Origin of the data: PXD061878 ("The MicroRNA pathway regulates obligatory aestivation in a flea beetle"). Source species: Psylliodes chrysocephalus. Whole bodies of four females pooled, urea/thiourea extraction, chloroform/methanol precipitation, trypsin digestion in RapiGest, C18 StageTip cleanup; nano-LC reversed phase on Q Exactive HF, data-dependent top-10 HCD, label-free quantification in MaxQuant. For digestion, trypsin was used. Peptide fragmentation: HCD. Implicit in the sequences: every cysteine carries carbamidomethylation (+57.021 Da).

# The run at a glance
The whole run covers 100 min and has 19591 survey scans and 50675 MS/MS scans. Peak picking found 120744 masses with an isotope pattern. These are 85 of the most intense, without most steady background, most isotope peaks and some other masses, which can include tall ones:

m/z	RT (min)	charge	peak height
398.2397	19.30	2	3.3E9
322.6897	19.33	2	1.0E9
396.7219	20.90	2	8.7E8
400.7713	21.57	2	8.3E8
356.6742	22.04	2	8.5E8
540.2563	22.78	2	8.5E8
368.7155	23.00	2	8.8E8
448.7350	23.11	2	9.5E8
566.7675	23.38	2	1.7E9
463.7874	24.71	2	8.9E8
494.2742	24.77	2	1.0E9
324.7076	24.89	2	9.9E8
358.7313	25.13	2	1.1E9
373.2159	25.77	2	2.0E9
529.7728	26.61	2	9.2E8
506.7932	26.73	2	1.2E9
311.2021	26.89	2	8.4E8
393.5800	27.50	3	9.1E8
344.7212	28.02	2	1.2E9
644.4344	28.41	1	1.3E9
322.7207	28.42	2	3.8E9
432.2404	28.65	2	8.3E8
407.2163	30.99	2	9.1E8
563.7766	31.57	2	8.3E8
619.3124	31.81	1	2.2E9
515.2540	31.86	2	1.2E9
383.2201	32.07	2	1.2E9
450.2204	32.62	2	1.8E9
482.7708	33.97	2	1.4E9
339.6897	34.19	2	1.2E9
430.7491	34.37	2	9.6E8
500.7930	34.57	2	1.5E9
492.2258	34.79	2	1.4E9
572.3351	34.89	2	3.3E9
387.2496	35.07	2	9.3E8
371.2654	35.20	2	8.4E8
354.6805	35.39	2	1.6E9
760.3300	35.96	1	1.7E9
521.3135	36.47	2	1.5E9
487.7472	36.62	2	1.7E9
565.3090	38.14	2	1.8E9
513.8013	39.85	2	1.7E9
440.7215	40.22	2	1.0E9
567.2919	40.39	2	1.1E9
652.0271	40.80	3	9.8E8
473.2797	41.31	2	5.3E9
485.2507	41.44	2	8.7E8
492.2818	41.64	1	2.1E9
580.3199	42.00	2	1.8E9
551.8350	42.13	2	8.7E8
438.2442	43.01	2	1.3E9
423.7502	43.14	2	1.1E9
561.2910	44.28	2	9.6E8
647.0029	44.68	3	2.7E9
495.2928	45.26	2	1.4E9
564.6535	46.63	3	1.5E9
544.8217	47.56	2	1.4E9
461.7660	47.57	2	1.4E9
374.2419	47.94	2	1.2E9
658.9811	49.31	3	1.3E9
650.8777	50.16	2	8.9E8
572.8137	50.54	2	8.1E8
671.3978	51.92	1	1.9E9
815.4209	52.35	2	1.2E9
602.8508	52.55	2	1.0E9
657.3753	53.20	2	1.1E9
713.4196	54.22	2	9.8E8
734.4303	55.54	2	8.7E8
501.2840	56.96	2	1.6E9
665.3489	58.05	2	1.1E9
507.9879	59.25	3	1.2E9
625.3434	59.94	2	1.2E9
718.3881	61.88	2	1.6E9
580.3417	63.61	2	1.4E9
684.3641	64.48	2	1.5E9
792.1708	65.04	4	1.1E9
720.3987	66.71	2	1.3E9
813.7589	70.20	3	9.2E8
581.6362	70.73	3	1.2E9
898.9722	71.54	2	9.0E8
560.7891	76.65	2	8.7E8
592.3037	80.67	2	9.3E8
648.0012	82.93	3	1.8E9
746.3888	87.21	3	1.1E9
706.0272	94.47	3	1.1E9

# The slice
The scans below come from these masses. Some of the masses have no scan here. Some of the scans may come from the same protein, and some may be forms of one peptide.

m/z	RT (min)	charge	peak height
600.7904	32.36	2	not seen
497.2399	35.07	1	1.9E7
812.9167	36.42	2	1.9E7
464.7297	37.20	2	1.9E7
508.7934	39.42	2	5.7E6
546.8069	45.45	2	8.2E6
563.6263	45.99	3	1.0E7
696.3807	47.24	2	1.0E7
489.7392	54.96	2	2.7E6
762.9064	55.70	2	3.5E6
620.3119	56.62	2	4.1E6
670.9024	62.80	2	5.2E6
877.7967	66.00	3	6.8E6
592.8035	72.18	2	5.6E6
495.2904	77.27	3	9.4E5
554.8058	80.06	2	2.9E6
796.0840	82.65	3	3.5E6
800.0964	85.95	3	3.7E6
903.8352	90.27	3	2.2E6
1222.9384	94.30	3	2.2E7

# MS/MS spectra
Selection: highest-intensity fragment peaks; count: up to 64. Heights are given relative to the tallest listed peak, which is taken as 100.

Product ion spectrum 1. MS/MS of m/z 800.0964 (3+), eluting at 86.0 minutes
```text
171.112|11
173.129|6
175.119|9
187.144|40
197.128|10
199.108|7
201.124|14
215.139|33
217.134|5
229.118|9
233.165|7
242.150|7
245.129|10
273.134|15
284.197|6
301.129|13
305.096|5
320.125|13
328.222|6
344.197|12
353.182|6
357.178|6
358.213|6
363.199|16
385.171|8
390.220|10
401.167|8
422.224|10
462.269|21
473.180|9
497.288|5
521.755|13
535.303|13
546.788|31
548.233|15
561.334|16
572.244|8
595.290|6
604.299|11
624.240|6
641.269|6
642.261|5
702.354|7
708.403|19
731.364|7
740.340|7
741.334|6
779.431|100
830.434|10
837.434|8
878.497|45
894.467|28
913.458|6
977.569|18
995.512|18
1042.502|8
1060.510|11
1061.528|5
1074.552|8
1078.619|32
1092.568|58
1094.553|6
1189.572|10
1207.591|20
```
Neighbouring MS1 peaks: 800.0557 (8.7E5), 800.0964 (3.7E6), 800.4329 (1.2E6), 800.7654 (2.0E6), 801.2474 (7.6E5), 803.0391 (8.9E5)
Candidate: TILQDSTATEFLTVVPFLSTSK
Estimated confidence: very high
Source protein: Apoptosis inhibitor 5 (PSYICH_LOCUS1230, A0A9P0CBN5)
Fragment assignments: 779.43 is y7, 1092.57 is y20²⁺, 878.50 is y8, 187.14 is a2, 215.14 is b2, 1078.62 is y10, 1207.59 is b11, 977.57 is y9, 201.12 is int(TV), 535.30 is y5, 344.20 is int(VPF), 1060.51 is b10, 830.43 is b8, 390.22 is y7²⁺, 245.13 is int(PF), 422.22 is y4, 197.13 is b2-H2O, 1189.57 is b11-H2O, 1042.50 is b10-H2O, 242.15 is int(LQ), 357.18 is int(LQD), 913.46 is b9-H2O, 173.13 is int(TV-CO), 358.21 is int(PFL), 328.22 is b3, 217.13 is int(PF-CO)
Apparently also in the isolation window: NWGDVSVFGDLDPTGEFVVSTR/3 at m/z 799.72, with 175.12 is y1, 301.13 is b2, 363.20 is y3, 462.27 is y4, 473.18 is b4, 561.33 is y5, 572.24 is b5, 708.40 is y6, 894.47 is y8, 995.51 is y9

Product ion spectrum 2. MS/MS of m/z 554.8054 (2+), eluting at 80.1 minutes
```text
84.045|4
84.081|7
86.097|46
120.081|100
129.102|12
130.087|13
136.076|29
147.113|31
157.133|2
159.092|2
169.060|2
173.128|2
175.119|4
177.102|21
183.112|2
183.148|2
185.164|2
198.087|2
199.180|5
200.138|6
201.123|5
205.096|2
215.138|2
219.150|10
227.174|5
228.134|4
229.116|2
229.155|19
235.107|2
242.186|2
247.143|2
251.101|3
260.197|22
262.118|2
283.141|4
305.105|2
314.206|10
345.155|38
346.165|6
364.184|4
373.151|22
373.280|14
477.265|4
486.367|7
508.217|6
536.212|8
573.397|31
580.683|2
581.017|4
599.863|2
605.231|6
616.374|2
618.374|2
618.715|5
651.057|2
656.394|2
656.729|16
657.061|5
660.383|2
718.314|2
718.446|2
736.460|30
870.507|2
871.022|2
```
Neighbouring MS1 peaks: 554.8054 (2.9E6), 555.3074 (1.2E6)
Candidate: (pyro)-QGGFYSILLK
Estimated confidence: very high
Source protein: Sphingomyelin phosphodiesterase (PSYICH_LOCUS5719, A0A9P0GCY2)
Fragment assignments: 120.08 is immonium F, 86.10 is immonium L/I, 345.16 is a4, 573.40 is y5, 147.11 is y1, 736.46 is y6, 136.08 is immonium Y, 373.15 is b4, 260.20 is y2, 177.10 is int(GF-CO), 373.28 is y3, 130.09 is y1-NH3, 129.10 is y1-H2O, 314.21 is int(SIL), 536.21 is b5, 486.37 is y4, 84.08 is immonium K-NH3, 508.22 is a5, 605.23 is b6-H2O, 201.12 is int(SI), 227.17 is int(IL), 199.18 is int(IL-CO), 364.18 is int(YSI), 84.05 is a1, 251.10 is int(YS), 183.11 is int(SI-H2O), 718.31 is b7-H2O, 242.19 is y2-H2O, 173.13 is int(SI-CO), 169.06 is b2, 205.10 is int(GF), 262.12 is int(GGF), 718.45 is y6-H2O, 198.09 is a3

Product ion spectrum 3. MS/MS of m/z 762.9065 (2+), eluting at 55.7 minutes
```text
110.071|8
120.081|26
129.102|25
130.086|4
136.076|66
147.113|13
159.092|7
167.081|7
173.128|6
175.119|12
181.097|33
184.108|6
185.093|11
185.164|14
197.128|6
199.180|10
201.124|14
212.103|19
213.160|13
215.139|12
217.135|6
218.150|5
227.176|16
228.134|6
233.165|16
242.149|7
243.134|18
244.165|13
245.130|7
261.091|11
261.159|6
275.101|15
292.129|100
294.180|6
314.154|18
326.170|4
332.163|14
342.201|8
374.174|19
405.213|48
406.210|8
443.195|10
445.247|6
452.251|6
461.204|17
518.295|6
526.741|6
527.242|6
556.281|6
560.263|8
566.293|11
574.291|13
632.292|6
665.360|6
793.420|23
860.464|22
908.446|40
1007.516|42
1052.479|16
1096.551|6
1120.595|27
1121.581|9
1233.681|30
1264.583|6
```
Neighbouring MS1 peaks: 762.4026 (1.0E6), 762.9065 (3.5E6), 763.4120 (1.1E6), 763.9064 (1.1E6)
Candidate: YQLLVDGAVNSFAK
Estimated confidence: very high
Source protein: VWFA domain-containing protein (PSYICH_LOCUS4565, A0A9P0CR17)
Fragment assignments: 292.13 is b2, 136.08 is immonium Y, 405.21 is b3, 1007.52 is y10, 908.45 is y9, 1233.68 is y12, 1120.60 is y11, 120.08 is immonium F, 129.10 is y1-H2O, 793.42 is y8, 227.18 is int(LL), 275.10 is b2-NH3, 185.16 is int(LV-CO), 201.12 is y2-NH3, 213.16 is int(LV), 147.11 is y1, 566.29 is y5, 199.18 is int(LL-CO), 242.15 is int(QL), 518.30 is b4, 228.13 is int(GAV), 665.36 is y6, 452.25 is y4, 218.15 is y2, 130.09 is y1-NH3

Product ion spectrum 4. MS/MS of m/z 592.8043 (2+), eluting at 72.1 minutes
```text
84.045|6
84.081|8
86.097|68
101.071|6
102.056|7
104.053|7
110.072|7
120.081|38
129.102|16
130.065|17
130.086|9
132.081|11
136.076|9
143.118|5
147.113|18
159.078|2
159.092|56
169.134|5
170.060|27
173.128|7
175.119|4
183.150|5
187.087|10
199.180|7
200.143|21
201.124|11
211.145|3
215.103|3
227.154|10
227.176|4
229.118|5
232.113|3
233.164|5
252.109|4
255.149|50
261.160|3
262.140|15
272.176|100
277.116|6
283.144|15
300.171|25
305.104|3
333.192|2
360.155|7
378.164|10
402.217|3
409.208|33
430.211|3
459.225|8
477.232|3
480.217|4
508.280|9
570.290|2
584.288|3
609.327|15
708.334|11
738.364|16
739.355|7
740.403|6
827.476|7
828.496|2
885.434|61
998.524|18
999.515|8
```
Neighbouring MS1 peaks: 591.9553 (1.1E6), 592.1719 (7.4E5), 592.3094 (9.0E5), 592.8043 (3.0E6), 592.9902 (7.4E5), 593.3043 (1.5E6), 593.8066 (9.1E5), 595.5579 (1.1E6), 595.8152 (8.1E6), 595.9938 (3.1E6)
Candidate: WLFETVFDK
Estimated confidence: very high
Source protein: Sphingomyelin phosphodiesterase (PSYICH_LOCUS5719, A0A9P0GCY2)
Fragment assignments: 272.18 is a2, 86.10 is immonium L/I, 885.43 is y7, 159.09 is immonium W, 120.08 is immonium F, 409.21 is y3, 300.17 is b2, 998.52 is y8, 147.11 is y1, 738.36 is y6, 129.10 is y1-H2O, 262.14 is y2, 609.33 is y5, 201.12 is int(TV), 378.16 is int(FET), 508.28 is y4, 130.09 is y1-NH3, 84.08 is immonium K-NH3, 360.16 is int(FET-H2O), 102.06 is immonium E, 173.13 is int(TV-CO), 84.05 is immonium E-H2O, 277.12 is int(FE), 233.16 is int(LF-CO), 584.29 is parent-NH3²⁺, 477.23 is int(FETV), 261.16 is int(LF)

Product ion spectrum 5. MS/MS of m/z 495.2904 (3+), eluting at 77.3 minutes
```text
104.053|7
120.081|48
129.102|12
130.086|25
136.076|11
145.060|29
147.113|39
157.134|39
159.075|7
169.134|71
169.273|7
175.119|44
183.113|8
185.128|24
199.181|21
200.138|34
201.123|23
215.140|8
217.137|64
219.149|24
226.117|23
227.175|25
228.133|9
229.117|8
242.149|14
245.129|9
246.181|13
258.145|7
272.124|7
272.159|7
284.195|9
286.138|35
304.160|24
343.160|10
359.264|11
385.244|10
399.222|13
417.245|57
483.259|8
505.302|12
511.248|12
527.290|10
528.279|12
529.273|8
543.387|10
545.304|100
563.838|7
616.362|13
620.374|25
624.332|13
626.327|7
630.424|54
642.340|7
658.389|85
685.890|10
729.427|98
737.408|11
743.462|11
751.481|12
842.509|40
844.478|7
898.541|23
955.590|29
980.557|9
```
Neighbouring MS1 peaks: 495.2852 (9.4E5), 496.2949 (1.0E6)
Candidate: GSVDGILLALQLER
Estimated confidence: high
Source protein: VWFA domain-containing protein (PSYICH_LOCUS4565, A0A9P0CR17)
Fragment assignments: 545.30 is y4, 729.43 is y6, 658.39 is y5, 417.25 is y3, 175.12 is y1, 842.51 is y7, 157.13 is int(LA-CO), 286.14 is int(DGI), 145.06 is b2, 955.59 is y8, 227.18 is int(IL), 185.13 is int(LA), 304.16 is y2, 226.12 is b3-H2O, 199.18 is int(IL-CO), 242.15 is int(LQ), 624.33 is b7-H2O, 399.22 is int(DGIL), 528.28 is y4-NH3, 511.25 is b6-H2O, 527.29 is y4-H2O, 284.20 is int(GIL), 272.12 is int(VDG), 642.34 is b7

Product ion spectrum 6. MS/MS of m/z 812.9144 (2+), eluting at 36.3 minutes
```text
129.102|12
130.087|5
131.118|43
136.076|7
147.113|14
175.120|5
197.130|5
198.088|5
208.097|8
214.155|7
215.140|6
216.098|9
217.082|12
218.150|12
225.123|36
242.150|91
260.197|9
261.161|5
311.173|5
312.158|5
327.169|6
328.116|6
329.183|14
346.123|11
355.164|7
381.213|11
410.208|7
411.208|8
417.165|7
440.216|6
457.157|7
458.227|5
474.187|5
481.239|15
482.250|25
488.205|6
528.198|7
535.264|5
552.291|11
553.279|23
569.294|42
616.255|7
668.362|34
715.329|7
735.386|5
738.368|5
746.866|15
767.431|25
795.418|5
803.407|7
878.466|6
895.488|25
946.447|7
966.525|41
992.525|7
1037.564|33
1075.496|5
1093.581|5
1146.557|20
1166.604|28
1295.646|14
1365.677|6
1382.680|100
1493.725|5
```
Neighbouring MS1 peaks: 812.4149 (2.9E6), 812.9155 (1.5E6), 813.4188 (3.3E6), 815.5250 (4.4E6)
Candidate: IQSEEAAQVVSTYAK as its M+1 isotope
Estimated confidence: high
Source protein: Vitellogenin (PSYICH_LOCUS4159, A0A9P0GA57)
Fragment assignments: 1382.68 is y13, 242.15 is b2, 569.29 is y5, 966.53 is y9, 225.12 is b2-NH3, 668.36 is y6, 1037.56 is y10, 1166.60 is y11, 895.49 is y8, 767.43 is y7, 746.87 is y14-H2O²⁺, 329.18 is b3, 1295.65 is y12, 147.11 is y1, 218.15 is y2, 129.10 is y1-H2O, 217.08 is int(SE), 381.21 is y3, 346.12 is int(SEE), 216.10 is int(QS), 214.16 is a2, 417.17 is int(SEEA), 803.41 is parent-H2O²⁺, 136.08 is immonium Y, 440.22 is b4-H2O, 328.12 is int(SEE-H2O), 878.47 is y8-NH3, 312.16 is b3-NH3, 1493.73 is y14-NH3, 130.09 is y1-NH3, 474.19 is int(QSEE), 198.09 is int(QS-H2O), 311.17 is b3-H2O, 458.23 is b4

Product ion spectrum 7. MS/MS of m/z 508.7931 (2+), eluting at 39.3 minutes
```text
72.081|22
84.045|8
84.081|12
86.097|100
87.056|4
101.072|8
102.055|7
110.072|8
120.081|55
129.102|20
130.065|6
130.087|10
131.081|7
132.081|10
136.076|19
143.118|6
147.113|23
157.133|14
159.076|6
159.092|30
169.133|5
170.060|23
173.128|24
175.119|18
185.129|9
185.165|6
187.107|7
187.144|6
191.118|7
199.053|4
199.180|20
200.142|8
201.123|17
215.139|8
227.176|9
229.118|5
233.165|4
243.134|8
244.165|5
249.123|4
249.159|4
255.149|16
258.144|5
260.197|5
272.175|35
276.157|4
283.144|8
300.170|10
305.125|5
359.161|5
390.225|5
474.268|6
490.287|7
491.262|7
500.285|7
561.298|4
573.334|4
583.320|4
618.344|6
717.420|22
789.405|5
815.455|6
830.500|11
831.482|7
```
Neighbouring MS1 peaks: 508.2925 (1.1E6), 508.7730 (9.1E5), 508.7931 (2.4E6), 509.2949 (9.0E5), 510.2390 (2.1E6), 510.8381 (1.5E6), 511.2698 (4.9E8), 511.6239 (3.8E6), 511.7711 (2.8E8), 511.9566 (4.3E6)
Candidate: WLVQTLEK
Estimated confidence: very high
Source protein: Sphingomyelin phosphodiesterase (PSYICH_LOCUS5719, A0A9P0GCY2)
Fragment assignments: 86.10 is immonium L/I, 272.18 is a2, 159.09 is immonium W, 147.11 is y1, 72.08 is immonium V, 717.42 is y6, 129.10 is y1-H2O, 84.08 is immonium K-NH3, 830.50 is y7, 300.17 is b2, 130.09 is y1-NH3, 84.05 is immonium E-H2O, 101.07 is immonium Q, 102.06 is immonium E, 500.29 is parent-NH3²⁺, 490.29 is y4, 618.34 is y5, 258.14 is y2-H2O, 276.16 is y2

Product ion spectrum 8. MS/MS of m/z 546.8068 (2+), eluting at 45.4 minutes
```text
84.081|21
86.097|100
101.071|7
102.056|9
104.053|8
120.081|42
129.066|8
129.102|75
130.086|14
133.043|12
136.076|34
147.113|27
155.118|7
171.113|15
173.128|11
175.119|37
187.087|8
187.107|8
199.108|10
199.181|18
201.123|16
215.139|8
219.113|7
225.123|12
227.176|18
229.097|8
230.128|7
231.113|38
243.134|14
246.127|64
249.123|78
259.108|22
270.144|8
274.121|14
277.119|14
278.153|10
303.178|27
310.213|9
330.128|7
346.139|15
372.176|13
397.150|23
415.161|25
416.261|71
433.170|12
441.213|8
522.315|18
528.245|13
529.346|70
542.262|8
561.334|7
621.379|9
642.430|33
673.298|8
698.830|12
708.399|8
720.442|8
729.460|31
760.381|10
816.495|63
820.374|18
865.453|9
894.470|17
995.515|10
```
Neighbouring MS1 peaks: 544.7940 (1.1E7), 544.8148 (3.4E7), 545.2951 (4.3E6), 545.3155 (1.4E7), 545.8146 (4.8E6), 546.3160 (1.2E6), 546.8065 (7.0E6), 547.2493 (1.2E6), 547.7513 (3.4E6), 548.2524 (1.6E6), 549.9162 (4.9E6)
Candidate: EFSSLILQR
Estimated confidence: very high
Source protein: VWFA domain-containing protein (PSYICH_LOCUS4565, A0A9P0CR17)
Fragment assignments: 86.10 is immonium L/I, 249.12 is a2, 416.26 is y3, 529.35 is y4, 816.50 is y7, 120.08 is immonium F, 175.12 is y1, 642.43 is y5, 729.46 is y6, 303.18 is y2, 259.11 is b2-H2O, 227.18 is int(LI), 199.18 is int(LI-CO), 201.12 is int(SL), 346.14 is b3-H2O, 277.12 is b2, 433.17 is b4-H2O, 173.13 is int(SL-CO), 102.06 is a1, 101.07 is immonium Q

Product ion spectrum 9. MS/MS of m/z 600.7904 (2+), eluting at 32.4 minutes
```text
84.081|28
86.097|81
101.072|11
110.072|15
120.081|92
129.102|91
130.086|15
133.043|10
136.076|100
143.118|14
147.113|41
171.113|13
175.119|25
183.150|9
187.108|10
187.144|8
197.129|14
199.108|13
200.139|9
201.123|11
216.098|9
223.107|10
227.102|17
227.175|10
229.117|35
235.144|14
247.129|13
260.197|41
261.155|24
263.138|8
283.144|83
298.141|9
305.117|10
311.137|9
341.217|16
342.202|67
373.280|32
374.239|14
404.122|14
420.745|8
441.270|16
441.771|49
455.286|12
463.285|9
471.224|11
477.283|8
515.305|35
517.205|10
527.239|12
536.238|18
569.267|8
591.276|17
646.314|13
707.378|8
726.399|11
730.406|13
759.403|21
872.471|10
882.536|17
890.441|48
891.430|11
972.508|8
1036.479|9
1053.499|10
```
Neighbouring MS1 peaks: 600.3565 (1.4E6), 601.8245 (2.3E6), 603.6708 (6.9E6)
Candidate: FYCDQILNK
Estimated confidence: very high
Source protein: Apoptosis inhibitor 5 (PSYICH_LOCUS1230, A0A9P0CBN5)
Fragment assignments: 136.08 is immonium Y, 120.08 is immonium F, 129.10 is y1-H2O, 283.14 is a2, 86.10 is immonium L/I, 890.44 is y7, 147.11 is y1, 84.08 is immonium K-NH3, 261.16 is y2, 341.22 is int(ILN), 130.09 is y1-NH3, 374.24 is y3, 404.12 is int(CDQ), 730.41 is y6, 101.07 is immonium Q, 517.21 is int(CDQI), 133.04 is immonium C(cam), 1053.50 is y8, 311.14 is b2, 1036.48 is y8-NH3

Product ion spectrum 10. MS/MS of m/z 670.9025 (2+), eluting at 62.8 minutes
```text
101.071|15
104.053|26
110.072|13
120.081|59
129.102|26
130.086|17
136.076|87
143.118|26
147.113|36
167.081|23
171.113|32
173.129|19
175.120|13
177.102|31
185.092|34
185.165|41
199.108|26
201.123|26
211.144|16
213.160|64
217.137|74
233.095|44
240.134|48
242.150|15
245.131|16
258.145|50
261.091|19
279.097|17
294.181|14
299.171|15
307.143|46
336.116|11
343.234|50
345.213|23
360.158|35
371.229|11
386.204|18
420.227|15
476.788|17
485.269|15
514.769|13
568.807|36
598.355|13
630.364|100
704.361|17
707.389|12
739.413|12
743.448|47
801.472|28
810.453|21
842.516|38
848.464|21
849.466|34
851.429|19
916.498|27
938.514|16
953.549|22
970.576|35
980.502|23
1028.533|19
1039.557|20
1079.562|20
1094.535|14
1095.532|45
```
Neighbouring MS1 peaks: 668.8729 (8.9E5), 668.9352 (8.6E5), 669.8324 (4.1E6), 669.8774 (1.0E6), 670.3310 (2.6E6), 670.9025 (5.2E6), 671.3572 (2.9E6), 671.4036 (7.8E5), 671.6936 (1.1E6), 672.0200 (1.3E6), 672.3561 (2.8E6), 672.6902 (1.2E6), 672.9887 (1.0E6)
Candidate: ISGIQVLPLICK
Estimated confidence: very high
Source protein: Apoptosis inhibitor 5 (PSYICH_LOCUS1230, A0A9P0CBN5)
Fragment assignments: 630.36 is y5, 258.15 is b3, 343.23 is a4, 240.13 is b3-H2O, 743.45 is y6, 307.14 is y2, 842.52 is y7, 147.11 is y1, 970.58 is y8, 129.10 is y1-H2O, 201.12 is b2, 953.55 is y8-NH3, 173.13 is a2, 386.20 is int(SGIQ), 130.09 is y1-NH3, 101.07 is immonium Q, 420.23 is y3, 299.17 is int(GIQ), 598.36 is b6, 371.23 is b4

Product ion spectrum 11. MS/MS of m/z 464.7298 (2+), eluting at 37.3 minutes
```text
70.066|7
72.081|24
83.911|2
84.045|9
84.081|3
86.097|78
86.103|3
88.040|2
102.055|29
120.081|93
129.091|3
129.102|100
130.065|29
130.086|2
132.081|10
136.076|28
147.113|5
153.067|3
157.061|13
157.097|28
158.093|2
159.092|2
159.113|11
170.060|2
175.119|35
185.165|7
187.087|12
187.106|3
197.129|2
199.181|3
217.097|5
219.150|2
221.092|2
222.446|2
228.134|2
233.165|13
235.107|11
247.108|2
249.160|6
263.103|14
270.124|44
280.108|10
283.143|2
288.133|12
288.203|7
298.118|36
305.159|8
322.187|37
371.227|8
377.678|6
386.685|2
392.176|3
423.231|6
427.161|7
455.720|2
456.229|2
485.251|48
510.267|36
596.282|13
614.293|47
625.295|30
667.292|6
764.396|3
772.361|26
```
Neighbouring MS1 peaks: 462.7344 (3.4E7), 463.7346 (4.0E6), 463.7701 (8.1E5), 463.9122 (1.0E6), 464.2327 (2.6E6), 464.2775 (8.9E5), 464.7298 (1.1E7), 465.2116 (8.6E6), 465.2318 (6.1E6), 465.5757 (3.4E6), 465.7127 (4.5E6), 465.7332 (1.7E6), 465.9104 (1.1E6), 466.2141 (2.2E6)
Candidate: GVFDSTFR
Estimated confidence: very high
Source protein: VWFA domain-containing protein (PSYICH_LOCUS4565, A0A9P0CR17)
Fragment assignments: 129.10 is a2, 120.08 is immonium F, 322.19 is y2, 510.27 is y4, 175.12 is y1, 625.30 is y5, 157.10 is b2, 772.36 is y6, 72.08 is immonium V, 263.10 is int(FD), 235.11 is int(FD-CO), 305.16 is y2-NH3, 423.23 is y3, 377.68 is y6-H2O²⁺, 455.72 is parent-H2O²⁺, 386.69 is y6²⁺, 158.09 is y1-NH3, 88.04 is immonium D

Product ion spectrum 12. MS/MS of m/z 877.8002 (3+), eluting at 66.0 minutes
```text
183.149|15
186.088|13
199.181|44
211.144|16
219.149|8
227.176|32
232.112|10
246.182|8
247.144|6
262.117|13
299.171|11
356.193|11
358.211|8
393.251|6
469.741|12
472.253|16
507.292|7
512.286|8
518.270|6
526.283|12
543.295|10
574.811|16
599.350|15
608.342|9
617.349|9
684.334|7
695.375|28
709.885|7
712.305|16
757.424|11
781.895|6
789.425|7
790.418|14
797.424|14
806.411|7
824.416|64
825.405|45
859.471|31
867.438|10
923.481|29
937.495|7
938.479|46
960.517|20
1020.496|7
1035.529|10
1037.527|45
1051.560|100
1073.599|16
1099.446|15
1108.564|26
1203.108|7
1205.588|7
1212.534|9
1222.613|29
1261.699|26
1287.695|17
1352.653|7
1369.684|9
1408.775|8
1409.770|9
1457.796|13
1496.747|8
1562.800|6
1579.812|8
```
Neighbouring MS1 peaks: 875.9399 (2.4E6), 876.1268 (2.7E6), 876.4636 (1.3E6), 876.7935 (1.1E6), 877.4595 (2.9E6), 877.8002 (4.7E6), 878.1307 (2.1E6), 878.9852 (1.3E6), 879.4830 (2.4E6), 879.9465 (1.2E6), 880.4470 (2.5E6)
Candidate: IILCTEHALPLFNANVESTNFVK as its M+1 isotope
Estimated confidence: high
Source protein: Apoptosis inhibitor 5 (PSYICH_LOCUS1230, A0A9P0CBN5)
Fragment assignments: 1051.56 is b9, 824.42 is y7, 938.48 is b8, 1037.53 is y9, 199.18 is a2, 227.18 is b2, 923.48 is y8, 1222.61 is y11, 695.38 is y6, 1261.70 is b11, 1108.56 is y10, 574.81 is b10²⁺, 211.14 is int(LP), 472.25 is int(PLFN), 183.15 is int(LP-CO), 797.42 is b14²⁺, 790.42 is y14²⁺, 262.12 is int(FN), 186.09 is int(NA), 526.28 is b9²⁺, 469.74 is b8²⁺, 867.44 is b7, 543.30 is int(PLFNA), 1369.68 is y12, 1409.77 is b12 M+1, 608.34 is y5, 358.21 is int(PLF), 246.18 is y2, 1408.78 is b12, 1579.81 is y14, 219.15 is int(FV-CO), 806.41 is y7-H2O, 1205.59 is y11-NH3, 507.29 is y4, 1020.50 is y9-NH3, 1352.65 is y12-NH3, 781.90 is y14-NH3²⁺, 1562.80 is y14-NH3, 393.25 is y3, 247.14 is int(FV)

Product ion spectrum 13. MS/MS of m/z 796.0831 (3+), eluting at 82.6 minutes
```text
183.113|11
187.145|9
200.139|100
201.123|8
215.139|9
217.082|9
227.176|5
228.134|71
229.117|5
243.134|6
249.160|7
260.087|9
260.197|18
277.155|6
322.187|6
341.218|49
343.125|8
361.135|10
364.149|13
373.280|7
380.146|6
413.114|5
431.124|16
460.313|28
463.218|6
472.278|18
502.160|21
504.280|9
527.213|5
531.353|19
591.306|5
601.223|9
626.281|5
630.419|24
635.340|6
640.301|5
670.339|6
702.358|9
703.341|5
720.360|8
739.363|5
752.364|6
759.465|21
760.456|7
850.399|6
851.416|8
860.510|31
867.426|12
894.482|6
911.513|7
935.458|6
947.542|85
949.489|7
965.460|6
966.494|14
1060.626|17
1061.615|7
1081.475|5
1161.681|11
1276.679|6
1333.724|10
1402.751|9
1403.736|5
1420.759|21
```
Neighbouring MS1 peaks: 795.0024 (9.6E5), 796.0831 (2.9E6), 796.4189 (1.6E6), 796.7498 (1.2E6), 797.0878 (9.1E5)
Candidate: NILYSEFVSGDTLSTEVASIIK
Estimated confidence: very high
Source protein: VWFA domain-containing protein (PSYICH_LOCUS4565, A0A9P0CR17)
Fragment assignments: 200.14 is a2, 947.54 is y9, 228.13 is b2, 341.22 is b3, 860.51 is y8, 460.31 is y4, 630.42 is y6, 1420.76 is y14, 759.47 is y7, 531.35 is y5, 260.20 is y2, 1060.63 is y10, 966.49 is b8, 364.15 is int(SEF), 867.43 is b7, 183.11 is int(LS-H2O), 1161.68 is y11, 1333.72 is y13, 361.14 is int(SGDT), 215.14 is int(TL), 217.08 is int(SE), 187.15 is y3²⁺, 1402.75 is y14-H2O, 260.09 is int(SGD), 504.28 is b4, 720.36 is b6, 201.12 is int(LS), 373.28 is y3, 249.16 is int(LY-CO), 463.22 is int(SEFV), 850.40 is b7-NH3, 277.16 is int(LY), 380.15 is int(YSE), 1403.74 is y14-NH3, 527.21 is int(YSEF), 227.18 is int(IL), 229.12 is int(EV)

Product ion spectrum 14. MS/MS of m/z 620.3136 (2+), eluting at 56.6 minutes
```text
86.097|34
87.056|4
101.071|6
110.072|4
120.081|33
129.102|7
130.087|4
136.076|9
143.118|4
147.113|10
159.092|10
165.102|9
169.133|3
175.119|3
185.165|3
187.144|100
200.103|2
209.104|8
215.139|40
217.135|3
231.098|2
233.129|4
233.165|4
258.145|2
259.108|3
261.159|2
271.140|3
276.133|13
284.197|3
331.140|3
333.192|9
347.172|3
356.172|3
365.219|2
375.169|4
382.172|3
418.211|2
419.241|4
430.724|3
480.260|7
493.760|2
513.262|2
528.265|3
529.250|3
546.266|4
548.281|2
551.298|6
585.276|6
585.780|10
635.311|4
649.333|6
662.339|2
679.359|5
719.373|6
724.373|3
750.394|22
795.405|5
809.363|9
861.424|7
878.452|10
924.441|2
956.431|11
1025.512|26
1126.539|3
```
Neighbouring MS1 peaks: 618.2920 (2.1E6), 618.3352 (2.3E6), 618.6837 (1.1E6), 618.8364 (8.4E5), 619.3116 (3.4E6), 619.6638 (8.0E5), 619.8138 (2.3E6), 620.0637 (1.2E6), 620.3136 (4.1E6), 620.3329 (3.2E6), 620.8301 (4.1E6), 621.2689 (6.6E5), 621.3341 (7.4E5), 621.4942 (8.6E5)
Candidate: LGIFCTEPFR
Estimated confidence: high
Also possible: TITEAMDLFAK (very low)
Fragment assignments (top candidate): 86.10 is immonium L/I, 120.08 is immonium F, 956.43 is y7, 809.36 is y6, 649.33 is y5, 419.24 is y3, 143.12 is a2, 284.20 is b3, 1126.54 is y9, 175.12 is y1, 548.28 is y4
Apparently also in the isolation window: TLFQAQAFWK/2 at m/z 620.33, with 147.11 is y1, 215.14 is b2, 333.19 is y2, 480.26 is y3, 551.30 is y4, 679.36 is y5, 750.39 is y6, 878.45 is y7

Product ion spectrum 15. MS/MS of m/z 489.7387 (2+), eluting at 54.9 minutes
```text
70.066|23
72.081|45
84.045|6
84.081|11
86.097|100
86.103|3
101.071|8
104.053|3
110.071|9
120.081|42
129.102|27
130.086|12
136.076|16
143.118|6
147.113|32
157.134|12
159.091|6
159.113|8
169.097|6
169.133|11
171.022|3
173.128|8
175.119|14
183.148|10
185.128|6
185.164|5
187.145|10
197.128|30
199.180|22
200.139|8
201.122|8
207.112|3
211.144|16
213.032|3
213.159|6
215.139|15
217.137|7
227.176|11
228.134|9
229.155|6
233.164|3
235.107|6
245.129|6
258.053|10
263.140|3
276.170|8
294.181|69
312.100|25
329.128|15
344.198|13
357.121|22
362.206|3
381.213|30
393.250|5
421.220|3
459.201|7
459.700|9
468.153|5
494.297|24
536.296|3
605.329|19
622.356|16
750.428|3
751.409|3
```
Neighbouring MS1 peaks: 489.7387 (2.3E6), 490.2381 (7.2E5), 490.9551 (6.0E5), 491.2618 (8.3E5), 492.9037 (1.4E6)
Candidate: CN(-nh3)VQLSFK
Estimated confidence: moderate
Source protein: Apoptosis inhibitor 5 (PSYICH_LOCUS1230, A0A9P0CBN5), if the peptide is right
Fragment assignments: 86.10 is immonium L/I, 294.18 is y2, 72.08 is immonium V, 120.08 is immonium F, 147.11 is y1, 381.21 is y3, 129.10 is y1-H2O, 494.30 is y4, 357.12 is b3, 605.33 is y5-NH3, 622.36 is y5, 329.13 is a3, 130.09 is y1-NH3, 84.08 is immonium K-NH3, 258.05 is b2, 228.13 is int(VQ), 101.07 is immonium Q, 276.17 is y2-H2O, 201.12 is int(LS), 200.14 is int(VQ-CO), 173.13 is int(LS-CO), 84.05 is immonium Q-NH3, 235.11 is int(SF), 468.15 is b4-NH3, 207.11 is int(SF-CO)

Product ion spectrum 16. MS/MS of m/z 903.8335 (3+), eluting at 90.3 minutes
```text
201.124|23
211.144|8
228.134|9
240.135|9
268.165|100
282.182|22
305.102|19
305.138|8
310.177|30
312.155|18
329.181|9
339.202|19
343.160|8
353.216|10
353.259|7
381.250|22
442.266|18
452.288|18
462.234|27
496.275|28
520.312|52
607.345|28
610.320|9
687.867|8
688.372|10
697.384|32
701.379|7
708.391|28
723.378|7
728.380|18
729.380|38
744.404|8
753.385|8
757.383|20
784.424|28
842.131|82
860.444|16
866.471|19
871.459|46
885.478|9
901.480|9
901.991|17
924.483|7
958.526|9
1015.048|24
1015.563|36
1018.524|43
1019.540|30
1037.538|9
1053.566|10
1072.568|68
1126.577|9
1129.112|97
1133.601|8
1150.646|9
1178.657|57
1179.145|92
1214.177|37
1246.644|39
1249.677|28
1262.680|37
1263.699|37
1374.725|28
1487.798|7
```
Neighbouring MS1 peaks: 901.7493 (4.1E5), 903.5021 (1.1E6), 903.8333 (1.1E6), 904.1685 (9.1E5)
Candidate: IAPAVLDNINSLIKDLFYTSPIYK as its M+1 isotope
Estimated confidence: very high
Source protein: Apoptosis inhibitor 5 (PSYICH_LOCUS1230, A0A9P0CBN5)
Fragment assignments: 268.17 is int(PAV), 1129.11 is y19²⁺, 842.13 is y22³⁺, 1072.57 is y18²⁺, 1178.66 is y20²⁺, 520.31 is y4, 871.46 is y7, 1018.52 is y8, 1246.64 is y10, 1214.18 is y21²⁺, 1262.68 is y22²⁺, 310.18 is y2, 496.28 is int(PAVLD), 1374.73 is y11, 708.39 is y6, 607.35 is y5, 1015.05 is y17²⁺, 201.12 is int(SL), 282.18 is b3, 381.25 is int(PAVL), 339.20 is int(APAV), 452.29 is b5, 353.22 is b4, 688.37 is y11²⁺ M+1, 228.13 is int(NI), 610.32 is int(PAVLDN), 240.14 is int(APA), 901.48 is y15²⁺, 687.87 is y11²⁺, 211.14 is int(PI), 343.16 is int(LDN), 744.40 is y12²⁺, 1487.80 is y12

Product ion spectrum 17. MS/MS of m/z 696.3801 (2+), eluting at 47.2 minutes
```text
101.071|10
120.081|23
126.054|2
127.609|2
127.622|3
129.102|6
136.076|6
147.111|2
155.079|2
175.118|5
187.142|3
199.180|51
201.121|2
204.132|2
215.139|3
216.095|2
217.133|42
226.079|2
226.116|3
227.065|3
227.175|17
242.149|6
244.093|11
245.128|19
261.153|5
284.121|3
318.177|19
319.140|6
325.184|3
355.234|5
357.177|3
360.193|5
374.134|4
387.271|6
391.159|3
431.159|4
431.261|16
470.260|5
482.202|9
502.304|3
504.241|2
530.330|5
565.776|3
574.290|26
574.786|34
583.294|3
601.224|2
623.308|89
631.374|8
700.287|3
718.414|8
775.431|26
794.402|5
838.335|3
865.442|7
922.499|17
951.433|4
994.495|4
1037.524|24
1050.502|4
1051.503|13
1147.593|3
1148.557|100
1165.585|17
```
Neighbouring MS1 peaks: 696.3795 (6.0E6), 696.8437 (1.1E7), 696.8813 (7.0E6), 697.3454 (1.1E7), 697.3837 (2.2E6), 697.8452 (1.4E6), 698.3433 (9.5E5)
Candidate: IIQDFGSTVLGGGK
Estimated confidence: very high
Source protein: Sex-regulated protein janus-A (PSYICH_LOCUS2201, A0A9P0CJ44)
Fragment assignments: 1148.56 is y12-NH3, 199.18 is a2, 574.79 is y12-NH3²⁺, 775.43 is y9, 574.29 is y12-H2O²⁺, 1037.52 is y11, 120.08 is immonium F, 318.18 is y4, 227.18 is b2, 922.50 is y10, 1165.59 is y12, 431.26 is y5, 244.09 is int(QD), 101.07 is immonium Q, 718.41 is y8, 631.37 is y7, 129.10 is y1-H2O, 242.15 is int(IQ), 355.23 is b3, 530.33 is y6, 470.26 is b4, 261.15 is y3, 391.16 is int(QDF), 357.18 is int(IQD), 583.29 is y12²⁺, 201.12 is int(TV), 147.11 is y1, 204.13 is y2, 504.24 is int(IQDF)
Apparently also in the isolation window: FPPGEAYEDVIR/2 at m/z 696.84, with 175.12 is y1, 245.13 is b2, 387.27 is y3, 794.40 is y6, 865.44 is y7, 1051.50 is y9

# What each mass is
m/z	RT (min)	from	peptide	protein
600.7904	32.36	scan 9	FYCDQILNK	Apoptosis inhibitor 5 (A0A9P0CBN5)
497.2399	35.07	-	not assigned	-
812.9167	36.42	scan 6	IQSEEAAQVVSTYAK as its M+1 isotope	Vitellogenin (A0A9P0GA57)
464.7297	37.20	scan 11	GVFDSTFR	VWFA domain-containing protein (A0A9P0CR17)
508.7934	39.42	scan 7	WLVQTLEK	Sphingomyelin phosphodiesterase (A0A9P0GCY2)
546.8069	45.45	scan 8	EFSSLILQR	VWFA domain-containing protein (A0A9P0CR17)
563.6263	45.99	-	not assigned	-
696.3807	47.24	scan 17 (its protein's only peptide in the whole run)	IIQDFGSTVLGGGK	Sex-regulated protein janus-A (A0A9P0CJ44) (rests on one peptide)
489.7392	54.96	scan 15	CN(-nh3)VQLSFK (uncertain)	Apoptosis inhibitor 5 (A0A9P0CBN5), if the peptide is right
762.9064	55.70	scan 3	YQLLVDGAVNSFAK	VWFA domain-containing protein (A0A9P0CR17)
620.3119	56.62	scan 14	LGIFCTEPFR	-
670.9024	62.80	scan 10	ISGIQVLPLICK	Apoptosis inhibitor 5 (A0A9P0CBN5)
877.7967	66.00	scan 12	IILCTEHALPLFNANVESTNFVK as its M+1 isotope	Apoptosis inhibitor 5 (A0A9P0CBN5)
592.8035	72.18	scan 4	WLFETVFDK	Sphingomyelin phosphodiesterase (A0A9P0GCY2)
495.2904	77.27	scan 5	GSVDGILLALQLER	VWFA domain-containing protein (A0A9P0CR17)
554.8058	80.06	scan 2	(pyro)-QGGFYSILLK	Sphingomyelin phosphodiesterase (A0A9P0GCY2)
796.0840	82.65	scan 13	NILYSEFVSGDTLSTEVASIIK	VWFA domain-containing protein (A0A9P0CR17)
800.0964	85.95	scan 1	TILQDSTATEFLTVVPFLSTSK	Apoptosis inhibitor 5 (A0A9P0CBN5)
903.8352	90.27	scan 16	IAPAVLDNINSLIKDLFYTSPIYK as its M+1 isotope	Apoptosis inhibitor 5 (A0A9P0CBN5)
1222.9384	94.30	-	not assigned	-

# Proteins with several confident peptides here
- Scans 1, 9, 10, 12 and 16: 5 peptides of Apoptosis inhibitor 5 (PSYICH_LOCUS1230, A0A9P0CBN5). These scans cover residues 84-95, 186-207, 245-276 and 406-429 of its 524 residues. Scan 15 may belong here too.
- Scans 2, 4 and 7: 3 peptides of Sphingomyelin phosphodiesterase (PSYICH_LOCUS5719, A0A9P0GCY2). These scans cover residues 317-325, 340-349 and 382-389 of its 589 residues.
- Scans 3, 5, 8, 11 and 13: 5 peptides of VWFA domain-containing protein (PSYICH_LOCUS4565, A0A9P0CR17). These scans cover residues 74-82, 305-318, 343-350, 355-376 and 393-406 of its 772 residues.